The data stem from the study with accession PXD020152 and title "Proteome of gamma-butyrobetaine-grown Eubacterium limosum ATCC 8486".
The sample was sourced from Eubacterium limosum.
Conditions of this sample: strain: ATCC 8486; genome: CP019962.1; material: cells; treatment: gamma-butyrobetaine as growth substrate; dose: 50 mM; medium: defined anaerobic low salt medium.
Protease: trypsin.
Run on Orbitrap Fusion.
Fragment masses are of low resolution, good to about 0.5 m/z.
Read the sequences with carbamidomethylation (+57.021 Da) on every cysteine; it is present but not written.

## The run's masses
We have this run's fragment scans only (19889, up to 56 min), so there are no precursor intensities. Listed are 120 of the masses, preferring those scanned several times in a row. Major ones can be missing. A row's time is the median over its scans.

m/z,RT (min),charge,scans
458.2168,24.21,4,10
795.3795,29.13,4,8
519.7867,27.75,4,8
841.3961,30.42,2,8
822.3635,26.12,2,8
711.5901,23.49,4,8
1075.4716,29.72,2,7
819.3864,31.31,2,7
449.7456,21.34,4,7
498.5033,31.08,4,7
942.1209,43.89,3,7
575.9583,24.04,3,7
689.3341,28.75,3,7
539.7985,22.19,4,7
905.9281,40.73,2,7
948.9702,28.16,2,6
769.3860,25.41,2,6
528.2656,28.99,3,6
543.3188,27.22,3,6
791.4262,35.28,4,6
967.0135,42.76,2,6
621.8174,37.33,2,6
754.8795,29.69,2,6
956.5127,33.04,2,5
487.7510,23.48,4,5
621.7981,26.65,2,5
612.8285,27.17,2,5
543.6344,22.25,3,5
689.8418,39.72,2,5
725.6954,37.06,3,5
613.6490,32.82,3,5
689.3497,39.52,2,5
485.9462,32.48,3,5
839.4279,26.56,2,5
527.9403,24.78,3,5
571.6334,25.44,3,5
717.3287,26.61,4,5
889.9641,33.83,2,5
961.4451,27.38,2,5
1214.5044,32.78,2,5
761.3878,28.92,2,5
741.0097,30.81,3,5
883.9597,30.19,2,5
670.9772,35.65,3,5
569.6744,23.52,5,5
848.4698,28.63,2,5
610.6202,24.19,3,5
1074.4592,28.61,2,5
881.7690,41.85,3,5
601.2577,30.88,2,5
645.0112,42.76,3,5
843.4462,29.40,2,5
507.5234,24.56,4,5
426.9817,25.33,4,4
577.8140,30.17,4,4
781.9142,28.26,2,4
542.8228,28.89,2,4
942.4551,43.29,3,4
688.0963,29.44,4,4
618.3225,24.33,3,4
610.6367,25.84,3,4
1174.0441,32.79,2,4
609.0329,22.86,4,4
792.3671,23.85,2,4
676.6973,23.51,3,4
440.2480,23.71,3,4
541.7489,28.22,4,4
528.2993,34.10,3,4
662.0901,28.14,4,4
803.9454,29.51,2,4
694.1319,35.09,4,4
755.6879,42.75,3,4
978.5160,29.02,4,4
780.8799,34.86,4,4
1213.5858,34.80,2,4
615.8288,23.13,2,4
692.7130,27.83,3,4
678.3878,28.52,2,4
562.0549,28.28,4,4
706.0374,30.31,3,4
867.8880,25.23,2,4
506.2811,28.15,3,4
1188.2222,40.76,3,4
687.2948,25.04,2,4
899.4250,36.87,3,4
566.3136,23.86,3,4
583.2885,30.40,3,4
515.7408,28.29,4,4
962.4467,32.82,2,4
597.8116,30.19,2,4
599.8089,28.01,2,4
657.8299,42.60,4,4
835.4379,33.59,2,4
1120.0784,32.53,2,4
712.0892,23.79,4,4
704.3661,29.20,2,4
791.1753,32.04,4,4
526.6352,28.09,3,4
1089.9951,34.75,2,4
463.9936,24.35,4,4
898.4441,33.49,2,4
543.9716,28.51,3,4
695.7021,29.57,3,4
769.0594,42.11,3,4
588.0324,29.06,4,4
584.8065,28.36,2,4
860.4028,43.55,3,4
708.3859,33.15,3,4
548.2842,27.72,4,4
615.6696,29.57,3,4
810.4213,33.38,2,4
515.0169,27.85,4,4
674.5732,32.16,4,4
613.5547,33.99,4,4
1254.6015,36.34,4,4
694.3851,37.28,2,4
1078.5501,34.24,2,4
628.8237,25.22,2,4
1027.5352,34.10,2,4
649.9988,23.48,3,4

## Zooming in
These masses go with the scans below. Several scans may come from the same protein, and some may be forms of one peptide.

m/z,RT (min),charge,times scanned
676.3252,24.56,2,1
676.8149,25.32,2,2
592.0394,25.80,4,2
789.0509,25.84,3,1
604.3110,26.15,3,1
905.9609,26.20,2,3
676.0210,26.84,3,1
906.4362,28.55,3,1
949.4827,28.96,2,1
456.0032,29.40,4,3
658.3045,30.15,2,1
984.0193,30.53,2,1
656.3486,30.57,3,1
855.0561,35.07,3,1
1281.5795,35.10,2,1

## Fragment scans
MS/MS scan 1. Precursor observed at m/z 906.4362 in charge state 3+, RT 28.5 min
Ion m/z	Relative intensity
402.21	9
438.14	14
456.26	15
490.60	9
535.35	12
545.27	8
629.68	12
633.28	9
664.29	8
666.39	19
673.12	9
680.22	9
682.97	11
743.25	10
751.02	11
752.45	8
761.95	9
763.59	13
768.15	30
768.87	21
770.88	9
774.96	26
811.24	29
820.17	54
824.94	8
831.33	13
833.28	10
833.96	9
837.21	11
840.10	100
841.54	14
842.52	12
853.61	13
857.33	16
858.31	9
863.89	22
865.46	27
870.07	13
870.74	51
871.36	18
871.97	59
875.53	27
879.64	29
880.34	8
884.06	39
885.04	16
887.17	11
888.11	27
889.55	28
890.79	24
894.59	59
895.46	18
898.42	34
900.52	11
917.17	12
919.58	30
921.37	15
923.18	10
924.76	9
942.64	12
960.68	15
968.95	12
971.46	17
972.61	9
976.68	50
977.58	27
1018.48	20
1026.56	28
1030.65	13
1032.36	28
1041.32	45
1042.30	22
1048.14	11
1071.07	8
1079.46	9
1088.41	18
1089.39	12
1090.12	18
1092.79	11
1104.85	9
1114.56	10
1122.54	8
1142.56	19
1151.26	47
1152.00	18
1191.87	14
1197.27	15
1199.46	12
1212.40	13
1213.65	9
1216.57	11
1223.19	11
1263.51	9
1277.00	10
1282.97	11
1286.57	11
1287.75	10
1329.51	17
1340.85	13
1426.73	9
Candidate peptides:
#1 EASEGYENAKPVILQGHLDMVCEK	99%
Source protein: Cytosol non-specific dipeptidase (B2M23_13870, A0AAC9QVV1)
Ion assignments: y4 535.35 | y5 666.39 | y7 894.59 | y9 1088.41 | y10 1216.57 | y11 1329.51 | y14++ 820.17 | y15++ 884.06 | y16++ 919.58 | y17++ 976.68 | y18++ 1041.32 | y19++ 1122.54 | y20++ 1151.26 | y20+++ 768.15 | y22+++ 840.10 | b8 880.34 | b10 1079.46 | b18++ 968.95 | b19++ 1026.56 | y7 isotope 895.46 | y9 isotope 1089.39

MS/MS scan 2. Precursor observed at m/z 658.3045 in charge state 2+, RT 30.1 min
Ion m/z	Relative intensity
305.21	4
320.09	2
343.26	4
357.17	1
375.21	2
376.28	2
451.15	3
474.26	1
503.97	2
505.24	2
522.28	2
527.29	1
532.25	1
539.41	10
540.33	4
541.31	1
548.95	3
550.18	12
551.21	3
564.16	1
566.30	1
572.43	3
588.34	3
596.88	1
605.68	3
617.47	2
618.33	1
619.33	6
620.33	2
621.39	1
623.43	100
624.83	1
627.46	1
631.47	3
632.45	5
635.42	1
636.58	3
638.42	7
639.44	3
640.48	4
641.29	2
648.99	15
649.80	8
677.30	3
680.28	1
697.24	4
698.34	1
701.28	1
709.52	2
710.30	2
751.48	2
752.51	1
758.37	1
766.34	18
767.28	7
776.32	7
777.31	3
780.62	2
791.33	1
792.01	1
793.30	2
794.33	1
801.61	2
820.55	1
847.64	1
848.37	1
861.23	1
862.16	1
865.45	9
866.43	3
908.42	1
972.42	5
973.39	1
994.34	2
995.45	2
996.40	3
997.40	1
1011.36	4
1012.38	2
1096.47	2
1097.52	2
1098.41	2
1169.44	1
Candidate peptides:
#1 GDFMVFNEASAK	99%
Source protein: Cytosol non-specific dipeptidase (B2M23_13870, A0AAC9QVV1)
Ion assignments: y3 305.21 | y5 505.24 | y6 619.33 | y7 766.34 | y8 865.45 | y9 996.40 | y10++ 572.43 | b3 320.09 | b4 451.15 | b5 550.18 | b6 697.24 | b9 1011.36 | b7-H2O 793.30 | prec-H2O++ 648.99 | b5 isotope 551.21 | y6 isotope 620.33 | b6 isotope 698.34 | y7 isotope 767.28 | y8 isotope 866.43 | y9 isotope 997.40 | b9 isotope 1012.38

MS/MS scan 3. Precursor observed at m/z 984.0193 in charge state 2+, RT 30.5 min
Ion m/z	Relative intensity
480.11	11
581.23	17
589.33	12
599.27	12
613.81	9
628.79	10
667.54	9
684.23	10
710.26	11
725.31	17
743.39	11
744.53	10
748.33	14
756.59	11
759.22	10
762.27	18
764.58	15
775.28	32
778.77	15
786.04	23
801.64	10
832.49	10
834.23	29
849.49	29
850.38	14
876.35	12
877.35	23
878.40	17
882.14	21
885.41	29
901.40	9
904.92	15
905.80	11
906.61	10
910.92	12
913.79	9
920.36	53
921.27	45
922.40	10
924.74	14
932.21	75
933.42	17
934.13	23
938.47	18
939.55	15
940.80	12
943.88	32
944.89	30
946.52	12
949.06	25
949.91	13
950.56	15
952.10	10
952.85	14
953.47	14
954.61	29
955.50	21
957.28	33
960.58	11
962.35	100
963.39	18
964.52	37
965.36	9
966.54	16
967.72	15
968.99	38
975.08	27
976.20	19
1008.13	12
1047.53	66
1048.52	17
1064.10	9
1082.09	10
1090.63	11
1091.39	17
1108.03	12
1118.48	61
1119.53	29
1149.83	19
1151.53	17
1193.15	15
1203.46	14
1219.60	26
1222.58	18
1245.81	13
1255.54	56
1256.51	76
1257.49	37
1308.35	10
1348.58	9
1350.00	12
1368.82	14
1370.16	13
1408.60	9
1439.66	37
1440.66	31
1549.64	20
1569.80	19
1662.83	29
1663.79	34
Candidate peptides:
#1 TPTVEAIHAGLECGLISAK	99%
Source protein: Cytosol non-specific dipeptidase (B2M23_13870, A0AAC9QVV1)
Ion assignments: y7 748.33 | y8 877.35 | y10 1047.53 | y11 1118.48 | y12 1255.54 | y14 1439.66 | b6 599.27 | b8 849.49 | b9 920.36 | b11 1090.63 | b12 1219.60 | b15 1549.64 | b15++ 775.28 | b16 1662.83 | b6-H2O 581.23 | prec-H2O++ 975.08 | b8 isotope 850.38 | y8 isotope 878.40 | y10 isotope 1048.52 | y11 isotope 1119.53 | y14 isotope 1440.66 | b16 isotope 1663.79

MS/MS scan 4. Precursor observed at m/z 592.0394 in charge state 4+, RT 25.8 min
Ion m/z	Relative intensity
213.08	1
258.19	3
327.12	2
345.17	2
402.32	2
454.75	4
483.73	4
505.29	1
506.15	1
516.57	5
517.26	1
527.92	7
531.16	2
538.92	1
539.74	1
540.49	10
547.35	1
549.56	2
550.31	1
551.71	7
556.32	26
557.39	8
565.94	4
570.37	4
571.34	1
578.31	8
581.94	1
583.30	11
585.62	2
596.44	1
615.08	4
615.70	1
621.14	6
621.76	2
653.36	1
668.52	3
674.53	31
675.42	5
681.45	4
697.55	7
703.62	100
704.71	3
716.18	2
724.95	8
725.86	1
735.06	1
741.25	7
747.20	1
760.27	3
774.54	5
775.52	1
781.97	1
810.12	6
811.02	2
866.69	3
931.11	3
Candidate peptides:
#1 SGLSCELAVSGLHGGHSGQEINR	99%
Source protein: Cytosol non-specific dipeptidase (B2M23_13870, A0AAC9QVV1)
Ion assignments: y10++ 527.92 | y13++ 681.45 | y13+++ 454.75 | y14++ 724.95 | y14+++ 483.73 | y15++ 774.54 | y16++ 810.12 | y16+++ 540.49 | y17++ 866.69 | y17+++ 578.31 | y18++ 931.11 | y18+++ 621.14 | y19+++ 674.53 | y20+++ 703.62 | b3 258.19

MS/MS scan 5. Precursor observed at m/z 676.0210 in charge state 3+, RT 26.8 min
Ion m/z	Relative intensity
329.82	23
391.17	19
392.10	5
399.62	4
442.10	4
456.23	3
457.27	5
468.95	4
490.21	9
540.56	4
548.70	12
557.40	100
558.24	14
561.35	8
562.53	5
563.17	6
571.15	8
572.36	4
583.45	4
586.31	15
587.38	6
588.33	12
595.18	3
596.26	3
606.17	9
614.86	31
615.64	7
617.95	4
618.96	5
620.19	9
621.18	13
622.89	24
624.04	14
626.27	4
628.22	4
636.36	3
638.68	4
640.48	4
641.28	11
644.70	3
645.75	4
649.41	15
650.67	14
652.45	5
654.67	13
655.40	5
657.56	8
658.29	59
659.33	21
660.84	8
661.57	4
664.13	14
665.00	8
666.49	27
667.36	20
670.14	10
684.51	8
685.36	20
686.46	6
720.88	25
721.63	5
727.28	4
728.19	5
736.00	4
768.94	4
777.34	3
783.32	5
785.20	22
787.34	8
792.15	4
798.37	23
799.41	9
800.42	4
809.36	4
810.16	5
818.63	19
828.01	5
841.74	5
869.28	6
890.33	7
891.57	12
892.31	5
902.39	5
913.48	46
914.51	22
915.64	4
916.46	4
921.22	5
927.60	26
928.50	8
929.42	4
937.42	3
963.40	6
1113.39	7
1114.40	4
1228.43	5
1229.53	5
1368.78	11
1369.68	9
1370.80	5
Candidate peptides:
#1 KATATIVIDPNDEPAVTDR	99%
Source protein: Cytosol non-specific dipeptidase (B2M23_13870, A0AAC9QVV1)
Ion assignments: y3 391.17 | y4 490.21 | y5 561.35 | y6 658.29 | y6++ 329.82 | y7 787.34 | y8 902.39 | y10 1113.39 | y10++ 557.40 | y11 1228.43 | y11++ 614.86 | y13++ 720.88 | y14++ 777.34 | y15++ 828.01 | b6 586.31 | b7 685.36 | b8 798.37 | b9 913.48 | b9++ 457.27 | b12++ 620.19 | b13 1368.78 | b16++ 818.63 | y6-NH3 641.28 | b5-NH3 456.23 | prec-H2O+++ 670.14 | y3 isotope 392.10 | b6 isotope 587.38 | y6 isotope 659.33 | b7 isotope 686.46 | b8 isotope 799.41 | b9 isotope 914.51 | y10 isotope 1114.40 | b13 isotope 1369.68

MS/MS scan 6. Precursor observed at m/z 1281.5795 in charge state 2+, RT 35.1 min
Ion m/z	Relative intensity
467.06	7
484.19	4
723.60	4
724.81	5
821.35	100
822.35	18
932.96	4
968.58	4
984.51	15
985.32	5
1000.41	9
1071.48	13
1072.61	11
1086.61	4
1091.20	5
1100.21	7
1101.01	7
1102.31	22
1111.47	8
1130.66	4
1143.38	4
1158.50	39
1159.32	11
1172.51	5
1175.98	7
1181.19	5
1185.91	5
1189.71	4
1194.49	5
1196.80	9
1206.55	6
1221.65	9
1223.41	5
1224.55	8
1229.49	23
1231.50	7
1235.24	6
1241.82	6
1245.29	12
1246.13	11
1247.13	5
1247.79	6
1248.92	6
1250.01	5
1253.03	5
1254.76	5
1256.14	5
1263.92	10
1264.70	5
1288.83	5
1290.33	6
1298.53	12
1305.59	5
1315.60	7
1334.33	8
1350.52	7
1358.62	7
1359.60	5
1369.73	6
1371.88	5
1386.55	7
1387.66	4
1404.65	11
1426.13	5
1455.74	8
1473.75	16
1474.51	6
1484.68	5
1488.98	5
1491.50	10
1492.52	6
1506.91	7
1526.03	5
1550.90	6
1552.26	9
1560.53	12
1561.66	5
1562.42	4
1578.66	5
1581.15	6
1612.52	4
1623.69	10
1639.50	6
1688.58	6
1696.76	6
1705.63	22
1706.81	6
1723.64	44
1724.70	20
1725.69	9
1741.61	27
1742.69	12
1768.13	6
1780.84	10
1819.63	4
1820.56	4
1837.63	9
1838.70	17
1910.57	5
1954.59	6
Candidate peptides:
#1 AFTEYLGGTYTEASSYPAWEYR	99%
Source protein: Cytosol non-specific dipeptidase (B2M23_13870, A0AAC9QVV1)
Ion assignments: y3 467.06 | y6 821.35 | y7 984.51 | y8 1071.48 | y9 1158.50 | y10 1229.49 | y11 1358.62 | y14 1723.64 | y15 1780.84 | y16 1837.63 | y20++ 1172.51 | b13 1404.65 | b14 1491.50 | b15 1578.66 | b16 1741.61 | b17 1838.70 | y14-H2O 1705.63 | b12-H2O 1315.60 | b13-H2O 1386.55 | b14-H2O 1473.75 | b15-H2O 1560.53 | a12 1305.59 | y6 isotope 822.35 | y7 isotope 985.32 | y8 isotope 1072.61 | y9 isotope 1159.32 | y11 isotope 1359.60 | b13-H2O isotope 1387.66 | b14 isotope 1492.52 | b15-H2O isotope 1561.66 | y14 isotope 1724.70 | b16 isotope 1742.69

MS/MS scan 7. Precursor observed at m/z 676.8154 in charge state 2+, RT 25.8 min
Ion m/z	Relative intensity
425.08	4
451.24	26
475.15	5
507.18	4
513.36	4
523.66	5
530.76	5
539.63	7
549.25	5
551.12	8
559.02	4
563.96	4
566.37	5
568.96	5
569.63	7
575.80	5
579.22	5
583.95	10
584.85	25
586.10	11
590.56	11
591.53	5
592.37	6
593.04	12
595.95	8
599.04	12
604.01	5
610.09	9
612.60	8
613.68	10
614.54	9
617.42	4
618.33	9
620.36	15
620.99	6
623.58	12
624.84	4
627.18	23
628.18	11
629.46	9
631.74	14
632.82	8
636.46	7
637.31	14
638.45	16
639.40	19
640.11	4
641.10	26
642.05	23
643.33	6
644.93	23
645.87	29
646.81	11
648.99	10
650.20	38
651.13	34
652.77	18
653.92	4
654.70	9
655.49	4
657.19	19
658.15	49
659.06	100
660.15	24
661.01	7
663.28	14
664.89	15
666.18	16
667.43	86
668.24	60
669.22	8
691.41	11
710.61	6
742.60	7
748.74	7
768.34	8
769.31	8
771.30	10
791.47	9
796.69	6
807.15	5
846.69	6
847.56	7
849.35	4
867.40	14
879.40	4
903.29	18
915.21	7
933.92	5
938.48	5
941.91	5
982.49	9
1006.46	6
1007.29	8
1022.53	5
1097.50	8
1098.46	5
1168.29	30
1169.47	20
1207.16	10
Candidate peptides:
#1 AIADN(deam)VEYEAEK	98%
Source protein: Ribosomal silencing factor RsfS (rsfS, A0ABT5UJE2)
Ion assignments: y6 768.34 | y7 867.40 | y9 1097.50 | y10 1168.29 | y11++ 641.10 | b9 1006.46 | y10++ or b6 584.85 | prec-H2O++ 667.43 | y9 isotope 1098.46 | y10 isotope 1169.47

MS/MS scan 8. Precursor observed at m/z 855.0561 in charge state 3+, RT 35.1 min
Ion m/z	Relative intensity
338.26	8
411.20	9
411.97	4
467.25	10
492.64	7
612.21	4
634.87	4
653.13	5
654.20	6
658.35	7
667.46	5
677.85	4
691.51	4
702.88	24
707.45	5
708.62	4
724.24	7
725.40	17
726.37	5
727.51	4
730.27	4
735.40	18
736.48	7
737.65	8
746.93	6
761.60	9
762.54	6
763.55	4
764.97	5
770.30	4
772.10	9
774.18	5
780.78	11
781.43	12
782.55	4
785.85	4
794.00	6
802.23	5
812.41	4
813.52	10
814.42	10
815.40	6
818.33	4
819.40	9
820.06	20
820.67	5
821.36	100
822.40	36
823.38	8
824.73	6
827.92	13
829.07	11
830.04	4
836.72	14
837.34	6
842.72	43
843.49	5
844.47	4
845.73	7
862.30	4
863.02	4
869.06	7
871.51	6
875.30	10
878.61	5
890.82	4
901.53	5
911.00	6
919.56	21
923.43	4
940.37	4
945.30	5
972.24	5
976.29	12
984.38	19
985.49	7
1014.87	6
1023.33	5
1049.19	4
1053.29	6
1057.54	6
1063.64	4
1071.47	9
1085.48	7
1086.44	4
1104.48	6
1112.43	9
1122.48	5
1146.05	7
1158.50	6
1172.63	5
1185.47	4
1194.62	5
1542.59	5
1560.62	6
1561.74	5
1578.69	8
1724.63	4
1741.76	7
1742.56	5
Candidate peptides:
#1 AFTEYLGGTYTEASSYPAWEYR as its M+1 isotope	99%
Source protein: Cytosol non-specific dipeptidase (B2M23_13870, A0AAC9QVV1)
Ion assignments: y2 338.26 | y3 467.25 | y5 724.24 | y6 821.36 | y6++ 411.20 | y7 984.38 | y8 1071.47 | y9 1158.50 | y12++ 730.27 | y16++ 919.56 | y17++ 976.29 | y18++ 1057.54 | y20++ 1172.63 | b5 612.21 | b6 725.40 | b9 940.37 | b13++ 702.88 | b15 1578.69 | b16 1741.76 | b16++ 871.51 | b21++ 1194.62 | b10-H2O 1085.48 | b15-H2O++ 780.78 | b6 isotope 726.37 | y6 isotope 822.40 | y7 isotope 985.49 | b10-H2O isotope 1086.44

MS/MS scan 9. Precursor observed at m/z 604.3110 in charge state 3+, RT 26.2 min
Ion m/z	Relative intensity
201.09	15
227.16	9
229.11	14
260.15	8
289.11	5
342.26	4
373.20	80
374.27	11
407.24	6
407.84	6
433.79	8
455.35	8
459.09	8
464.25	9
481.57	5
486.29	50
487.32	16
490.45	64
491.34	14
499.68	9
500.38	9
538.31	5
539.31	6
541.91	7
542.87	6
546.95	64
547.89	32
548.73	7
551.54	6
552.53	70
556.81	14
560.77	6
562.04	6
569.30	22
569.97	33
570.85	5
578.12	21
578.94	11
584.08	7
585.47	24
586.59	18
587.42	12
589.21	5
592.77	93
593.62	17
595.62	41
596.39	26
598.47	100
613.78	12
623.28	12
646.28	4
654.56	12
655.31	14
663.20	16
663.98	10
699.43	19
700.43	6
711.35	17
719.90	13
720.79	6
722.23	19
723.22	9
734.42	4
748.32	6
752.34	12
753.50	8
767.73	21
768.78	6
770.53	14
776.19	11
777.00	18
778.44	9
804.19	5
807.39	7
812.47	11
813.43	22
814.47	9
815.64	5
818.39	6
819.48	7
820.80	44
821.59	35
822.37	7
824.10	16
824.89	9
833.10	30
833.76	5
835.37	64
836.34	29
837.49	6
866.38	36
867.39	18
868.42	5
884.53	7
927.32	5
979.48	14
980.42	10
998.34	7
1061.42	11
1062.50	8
Candidate peptides:
#1 GLTCHQDDANNVIIIK	99%
Source protein: Cytosol non-specific dipeptidase (B2M23_13870, A0AAC9QVV1)
Ion assignments: y2 260.15 | y3 373.20 | y4 486.29 | y5 585.47 | y6 699.43 | y7 813.43 | y8 884.53 | y9++ 500.38 | y13++ 770.53 | y14++ 820.80 | b5 569.30 | b8 927.32 | b8++ 464.25 | b9 998.34 | b9++ 499.68 | b10++ 556.81 | b11++ 613.78 | b12++ 663.20 | b13++ 719.90 | b15++ 833.10 | prec-H2O+++ 598.47 | y3 isotope 374.27 | y4 isotope 487.32 | y6 isotope 700.43 | y7 isotope 814.47

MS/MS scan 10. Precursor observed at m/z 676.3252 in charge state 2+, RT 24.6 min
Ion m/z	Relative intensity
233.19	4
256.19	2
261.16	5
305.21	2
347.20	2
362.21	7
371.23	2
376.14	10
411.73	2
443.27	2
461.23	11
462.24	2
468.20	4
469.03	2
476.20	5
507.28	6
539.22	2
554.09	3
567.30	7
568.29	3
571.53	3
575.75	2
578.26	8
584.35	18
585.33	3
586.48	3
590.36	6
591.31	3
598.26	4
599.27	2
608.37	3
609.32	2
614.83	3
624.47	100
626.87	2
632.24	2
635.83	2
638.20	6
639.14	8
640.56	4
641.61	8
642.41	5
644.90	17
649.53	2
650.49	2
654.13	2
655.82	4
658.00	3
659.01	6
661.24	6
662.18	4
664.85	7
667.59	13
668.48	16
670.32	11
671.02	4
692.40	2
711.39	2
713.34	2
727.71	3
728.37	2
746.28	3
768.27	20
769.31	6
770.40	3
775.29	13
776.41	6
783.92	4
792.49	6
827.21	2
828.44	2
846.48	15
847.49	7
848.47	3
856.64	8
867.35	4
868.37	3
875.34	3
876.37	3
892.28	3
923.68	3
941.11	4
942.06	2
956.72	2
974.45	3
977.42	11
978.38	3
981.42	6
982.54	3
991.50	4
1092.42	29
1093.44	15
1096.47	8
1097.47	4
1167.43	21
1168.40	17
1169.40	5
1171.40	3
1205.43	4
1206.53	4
Candidate peptides:
#1 AIADNVEYEAEK	99%
Source protein: Ribosomal silencing factor RsfS (rsfS, A0ABT5UJE2)
Ion assignments: y3 347.20 | y4 476.20 | y5 639.14 | y6 768.27 | y7 867.35 | y8 981.42 | y9 1096.47 | y10 1167.43 | b3 256.19 | b4 371.23 | b7 713.34 | b11 1205.43 | b5-NH3 468.20 | b6-NH3 567.30 | a9 977.42 | b6 or y10++ 584.35 | prec-H2O++ 667.59 | b6-NH3 isotope 568.29 | y6 isotope 769.31 | y7 isotope 868.37 | y8 isotope 982.54 | y9 isotope 1097.47 | y10 isotope 1168.40

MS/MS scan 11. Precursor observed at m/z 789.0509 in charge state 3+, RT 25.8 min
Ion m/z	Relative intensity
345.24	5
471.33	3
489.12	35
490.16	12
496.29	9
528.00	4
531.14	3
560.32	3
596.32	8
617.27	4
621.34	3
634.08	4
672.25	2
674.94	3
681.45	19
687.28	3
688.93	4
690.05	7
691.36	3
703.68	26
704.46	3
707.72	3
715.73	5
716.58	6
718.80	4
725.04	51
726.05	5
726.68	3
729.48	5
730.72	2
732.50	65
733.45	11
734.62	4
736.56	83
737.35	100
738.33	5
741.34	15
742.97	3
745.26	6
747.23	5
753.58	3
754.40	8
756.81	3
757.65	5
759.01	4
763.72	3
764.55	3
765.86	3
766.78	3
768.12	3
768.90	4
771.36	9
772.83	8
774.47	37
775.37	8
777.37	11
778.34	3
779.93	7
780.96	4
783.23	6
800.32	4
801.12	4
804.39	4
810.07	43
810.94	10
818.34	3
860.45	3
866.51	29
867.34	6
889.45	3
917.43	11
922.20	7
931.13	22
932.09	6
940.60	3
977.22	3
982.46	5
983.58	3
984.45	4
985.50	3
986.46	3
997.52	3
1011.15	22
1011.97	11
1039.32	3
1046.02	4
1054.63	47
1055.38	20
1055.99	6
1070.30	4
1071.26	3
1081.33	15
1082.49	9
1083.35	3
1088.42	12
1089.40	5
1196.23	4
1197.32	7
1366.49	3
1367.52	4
The same neutral mass as scan 4, at another charge and at about the same time. The peaks in common include scan 4's y13++, y14++, y15++, y16++, y17++, y18++ and y20+++.
Candidate peptides:
#1 SGLSCELAVSGLHGGHSGQEINR	99%
Source protein: Cytosol non-specific dipeptidase (B2M23_13870, A0AAC9QVV1)
Ion assignments: y8 940.60 | y9 997.52 | y11++ 596.32 | y13++ 681.45 | y14++ 725.04 | y15++ 774.47 | y16++ 810.07 | y17++ 866.51 | y18++ 931.13 | y19++ 1011.15 | y20+++ 703.68 | y21+++ 741.34 | b4 345.24 | b7 747.23 | b8 818.34 | b9 917.43 | b16-H2O++ 772.83 | y10 or y20++ 1054.63

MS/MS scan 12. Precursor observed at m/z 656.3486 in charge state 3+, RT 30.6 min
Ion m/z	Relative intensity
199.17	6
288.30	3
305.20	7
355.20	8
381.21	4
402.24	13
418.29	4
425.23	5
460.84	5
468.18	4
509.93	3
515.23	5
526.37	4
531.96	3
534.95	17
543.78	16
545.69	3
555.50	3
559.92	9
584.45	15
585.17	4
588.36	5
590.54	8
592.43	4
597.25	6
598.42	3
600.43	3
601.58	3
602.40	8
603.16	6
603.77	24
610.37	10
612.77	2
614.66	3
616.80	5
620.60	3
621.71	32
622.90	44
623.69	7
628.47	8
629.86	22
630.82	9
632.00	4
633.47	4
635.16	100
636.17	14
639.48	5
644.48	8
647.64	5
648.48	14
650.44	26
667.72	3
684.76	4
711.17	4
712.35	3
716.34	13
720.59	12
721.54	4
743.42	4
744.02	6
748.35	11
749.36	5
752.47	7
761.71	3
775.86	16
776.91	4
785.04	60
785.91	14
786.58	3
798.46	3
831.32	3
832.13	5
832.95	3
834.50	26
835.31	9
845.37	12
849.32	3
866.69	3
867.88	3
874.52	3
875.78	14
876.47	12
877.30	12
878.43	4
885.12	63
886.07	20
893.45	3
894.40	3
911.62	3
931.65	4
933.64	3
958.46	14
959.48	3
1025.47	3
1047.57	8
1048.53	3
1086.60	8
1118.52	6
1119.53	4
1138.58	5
The same neutral mass as scan 3, in a different charge state and at about the same time. Recurring here: that scan's b8, y7, y8, y10 and y11.
Candidate peptides:
#1 TPTVEAIHAGLECGLISAK	99%
Source protein: Cytosol non-specific dipeptidase (B2M23_13870, A0AAC9QVV1)
Ion assignments: y3 305.20 | y4 418.29 | y6 588.36 | y7 748.35 | y8 877.30 | y10 1047.57 | y11 1118.52 | y11++ 559.92 | y12++ 628.47 | y14++ 720.59 | y15++ 785.04 | y16++ 834.50 | y17++ 885.12 | y18++ 933.64 | y18+++ 622.90 | b2 199.17 | b8 849.32 | b12++ 610.37 | b17++ 875.78 | b15++ or y15-H2O++ 775.86 | prec-H2O+++ 650.44 | y7 isotope 749.36 | y8 isotope 878.43 | y10 isotope 1048.53 | y11 isotope 1119.53

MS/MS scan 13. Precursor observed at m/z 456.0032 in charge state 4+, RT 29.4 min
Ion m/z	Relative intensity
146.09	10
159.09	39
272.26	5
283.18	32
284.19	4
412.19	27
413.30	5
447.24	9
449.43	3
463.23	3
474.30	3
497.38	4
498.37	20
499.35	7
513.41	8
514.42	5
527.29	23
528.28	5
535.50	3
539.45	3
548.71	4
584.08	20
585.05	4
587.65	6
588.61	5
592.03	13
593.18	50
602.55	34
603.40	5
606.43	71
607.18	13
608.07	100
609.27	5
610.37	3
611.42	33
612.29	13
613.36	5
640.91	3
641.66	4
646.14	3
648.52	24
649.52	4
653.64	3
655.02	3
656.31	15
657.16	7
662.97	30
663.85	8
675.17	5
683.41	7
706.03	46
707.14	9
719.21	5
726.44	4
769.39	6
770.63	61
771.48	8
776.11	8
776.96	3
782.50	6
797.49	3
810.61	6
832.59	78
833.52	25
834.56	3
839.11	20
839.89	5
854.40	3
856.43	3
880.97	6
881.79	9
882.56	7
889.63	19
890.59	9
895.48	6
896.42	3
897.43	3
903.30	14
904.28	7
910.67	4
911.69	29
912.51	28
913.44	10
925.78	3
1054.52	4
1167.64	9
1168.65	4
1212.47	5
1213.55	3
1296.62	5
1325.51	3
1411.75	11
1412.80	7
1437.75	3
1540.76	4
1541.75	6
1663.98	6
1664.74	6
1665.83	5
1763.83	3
Candidate peptides: none found

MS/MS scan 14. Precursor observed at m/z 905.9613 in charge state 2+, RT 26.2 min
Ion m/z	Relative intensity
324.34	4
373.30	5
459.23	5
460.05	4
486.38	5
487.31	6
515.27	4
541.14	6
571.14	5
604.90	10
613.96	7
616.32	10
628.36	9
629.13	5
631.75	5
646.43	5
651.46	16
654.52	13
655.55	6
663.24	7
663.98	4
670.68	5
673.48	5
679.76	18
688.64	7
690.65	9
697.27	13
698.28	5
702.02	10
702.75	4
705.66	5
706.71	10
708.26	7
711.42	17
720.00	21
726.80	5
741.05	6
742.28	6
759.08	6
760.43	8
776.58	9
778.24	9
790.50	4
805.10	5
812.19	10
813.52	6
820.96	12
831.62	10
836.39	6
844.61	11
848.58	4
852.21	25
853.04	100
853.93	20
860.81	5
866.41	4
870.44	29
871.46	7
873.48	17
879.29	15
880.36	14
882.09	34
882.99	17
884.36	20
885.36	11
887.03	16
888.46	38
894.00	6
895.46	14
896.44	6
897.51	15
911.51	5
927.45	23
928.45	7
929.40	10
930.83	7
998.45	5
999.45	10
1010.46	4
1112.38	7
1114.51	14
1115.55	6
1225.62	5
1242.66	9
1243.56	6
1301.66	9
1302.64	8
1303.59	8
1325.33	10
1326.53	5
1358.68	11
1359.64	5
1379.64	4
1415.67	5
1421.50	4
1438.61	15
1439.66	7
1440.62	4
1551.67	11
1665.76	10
The same neutral mass as scan 9, in a different charge state and at about the same time. Recurring here: scan 9's b8, b9, b13++, y3, y4, y7 and y14++.
Candidate peptides:
#1 GLTCHQDDANNVIIIK	99%
Source protein: Cytosol non-specific dipeptidase (B2M23_13870, A0AAC9QVV1)
Ion assignments: y3 373.30 | y4 486.38 | y7 813.52 | y9 999.45 | y10 1114.51 | y11 1242.66 | y12 1379.64 | y14++ 820.96 | b6 697.27 | b7 812.19 | b8 927.45 | b9 998.45 | b10 1112.38 | b13 1438.61 | b13++ 720.00 | b14 1551.67 | y11-NH3 1225.62 | b13-NH3 1421.50 | a5 541.14 | b6 isotope 698.28 | b8 isotope 928.45 | y10 isotope 1115.55 | y11 isotope 1243.56 | b13 isotope 1439.66

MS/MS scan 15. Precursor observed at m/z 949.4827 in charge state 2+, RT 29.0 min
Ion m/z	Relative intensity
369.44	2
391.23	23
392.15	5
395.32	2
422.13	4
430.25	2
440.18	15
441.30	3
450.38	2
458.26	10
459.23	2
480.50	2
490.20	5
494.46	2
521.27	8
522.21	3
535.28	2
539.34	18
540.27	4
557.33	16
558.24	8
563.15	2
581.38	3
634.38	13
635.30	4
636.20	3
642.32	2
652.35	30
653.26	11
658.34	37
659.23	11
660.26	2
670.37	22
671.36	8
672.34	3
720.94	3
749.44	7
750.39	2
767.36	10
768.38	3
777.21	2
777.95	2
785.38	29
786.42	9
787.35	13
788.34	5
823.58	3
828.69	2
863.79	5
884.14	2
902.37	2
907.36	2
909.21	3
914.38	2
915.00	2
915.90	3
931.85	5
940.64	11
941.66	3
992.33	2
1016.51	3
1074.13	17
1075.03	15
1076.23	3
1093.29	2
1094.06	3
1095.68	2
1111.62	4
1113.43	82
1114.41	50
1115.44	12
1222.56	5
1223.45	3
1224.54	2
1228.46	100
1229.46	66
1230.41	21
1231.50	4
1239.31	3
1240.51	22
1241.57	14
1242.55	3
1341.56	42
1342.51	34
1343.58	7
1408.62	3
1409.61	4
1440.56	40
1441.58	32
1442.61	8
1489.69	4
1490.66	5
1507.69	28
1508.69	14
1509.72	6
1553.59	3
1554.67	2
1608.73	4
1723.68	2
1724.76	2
Relative to scan 5, this peptide measures about 128.09 Da lighter. Recurring here: that scan's y3, y4, y6, y7, y8, y10, y11 and y13++. Moved by the same mass: that scan's b6 to 458.26 (b5 here), b8 to 670.37 (b7 here), b9 to 785.38 (b8 here), b13 to 1240.51 (b12 here).
Candidate peptides:
#1 ATATIVIDPNDEPAVTDR	99%
Source protein: Cytosol non-specific dipeptidase (B2M23_13870, A0AAC9QVV1)
Ion assignments: y3 391.23 | y4 490.20 | y6 658.34 | y7 787.35 | y8 902.37 | y9 1016.51 | y10 1113.43 | y11 1228.46 | y12 1341.56 | y13 1440.56 | y13++ 720.94 | b5 458.26 | b7 670.37 | b8 785.38 | b11 1111.62 | b12 1240.51 | b14 1408.62 | b15 1507.69 | b16 1608.73 | b17 1723.68 | b5-H2O 440.18 | b6-H2O 539.34 | b7-H2O 652.35 | b8-H2O 767.36 | b12-H2O 1222.56 | b15-H2O 1489.69 | b15-NH3 1490.66 | a5 430.25 | a7 642.32 | b6 or y10++ 557.33 | prec-H2O++ 940.64 | y3 isotope 392.15 | b5-H2O isotope 441.30 | b5 isotope 459.23 | b7-H2O isotope 653.26 | y6 isotope 659.23 | b8-H2O isotope 768.38 | b8 isotope 786.42 | y7 isotope 788.34 | y10 isotope 1114.41 | y11 isotope 1229.46 | b12 isotope 1241.57 | y12 isotope 1342.51 | y13 isotope 1441.58 | b15 isotope 1508.69 | b17 isotope 1724.76

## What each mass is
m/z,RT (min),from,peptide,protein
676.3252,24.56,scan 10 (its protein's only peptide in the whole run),AIADNVEYEAEK,rsfS (rests on one peptide)
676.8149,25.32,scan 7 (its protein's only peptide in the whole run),AIADN(deam)VEYEAEK,rsfS (rests on one peptide)
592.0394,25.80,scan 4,SGLSCELAVSGLHGGHSGQEINR,Cytosol non-specific dipeptidase (A0AAC9QVV1)
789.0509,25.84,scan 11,SGLSCELAVSGLHGGHSGQEINR,Cytosol non-specific dipeptidase (A0AAC9QVV1)
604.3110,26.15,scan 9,GLTCHQDDANNVIIIK,Cytosol non-specific dipeptidase (A0AAC9QVV1)
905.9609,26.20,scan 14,GLTCHQDDANNVIIIK,Cytosol non-specific dipeptidase (A0AAC9QVV1)
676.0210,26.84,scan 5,KATATIVIDPNDEPAVTDR,Cytosol non-specific dipeptidase (A0AAC9QVV1)
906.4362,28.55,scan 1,EASEGYENAKPVILQGHLDMVCEK,Cytosol non-specific dipeptidase (A0AAC9QVV1)
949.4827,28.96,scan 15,ATATIVIDPNDEPAVTDR,Cytosol non-specific dipeptidase (A0AAC9QVV1)
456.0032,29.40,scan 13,not assigned,-
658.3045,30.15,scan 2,GDFMVFNEASAK,Cytosol non-specific dipeptidase (A0AAC9QVV1)
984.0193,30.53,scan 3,TPTVEAIHAGLECGLISAK,Cytosol non-specific dipeptidase (A0AAC9QVV1)
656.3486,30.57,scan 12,TPTVEAIHAGLECGLISAK,Cytosol non-specific dipeptidase (A0AAC9QVV1)
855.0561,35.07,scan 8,AFTEYLGGTYTEASSYPAWEYR as its M+1 isotope,Cytosol non-specific dipeptidase (A0AAC9QVV1)
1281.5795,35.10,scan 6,AFTEYLGGTYTEASSYPAWEYR,Cytosol non-specific dipeptidase (A0AAC9QVV1)

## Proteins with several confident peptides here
- Scans 1, 2, 3, 4, 5, 6, 8, 9, 11, 12, 14 and 15: 8 peptides of Cytosol non-specific dipeptidase (B2M23_13870, A0AAC9QVV1). These scans cover residues 45-84, 200-222, 261-279, 308-319, 382-403 and 423-441 of its 484 residues.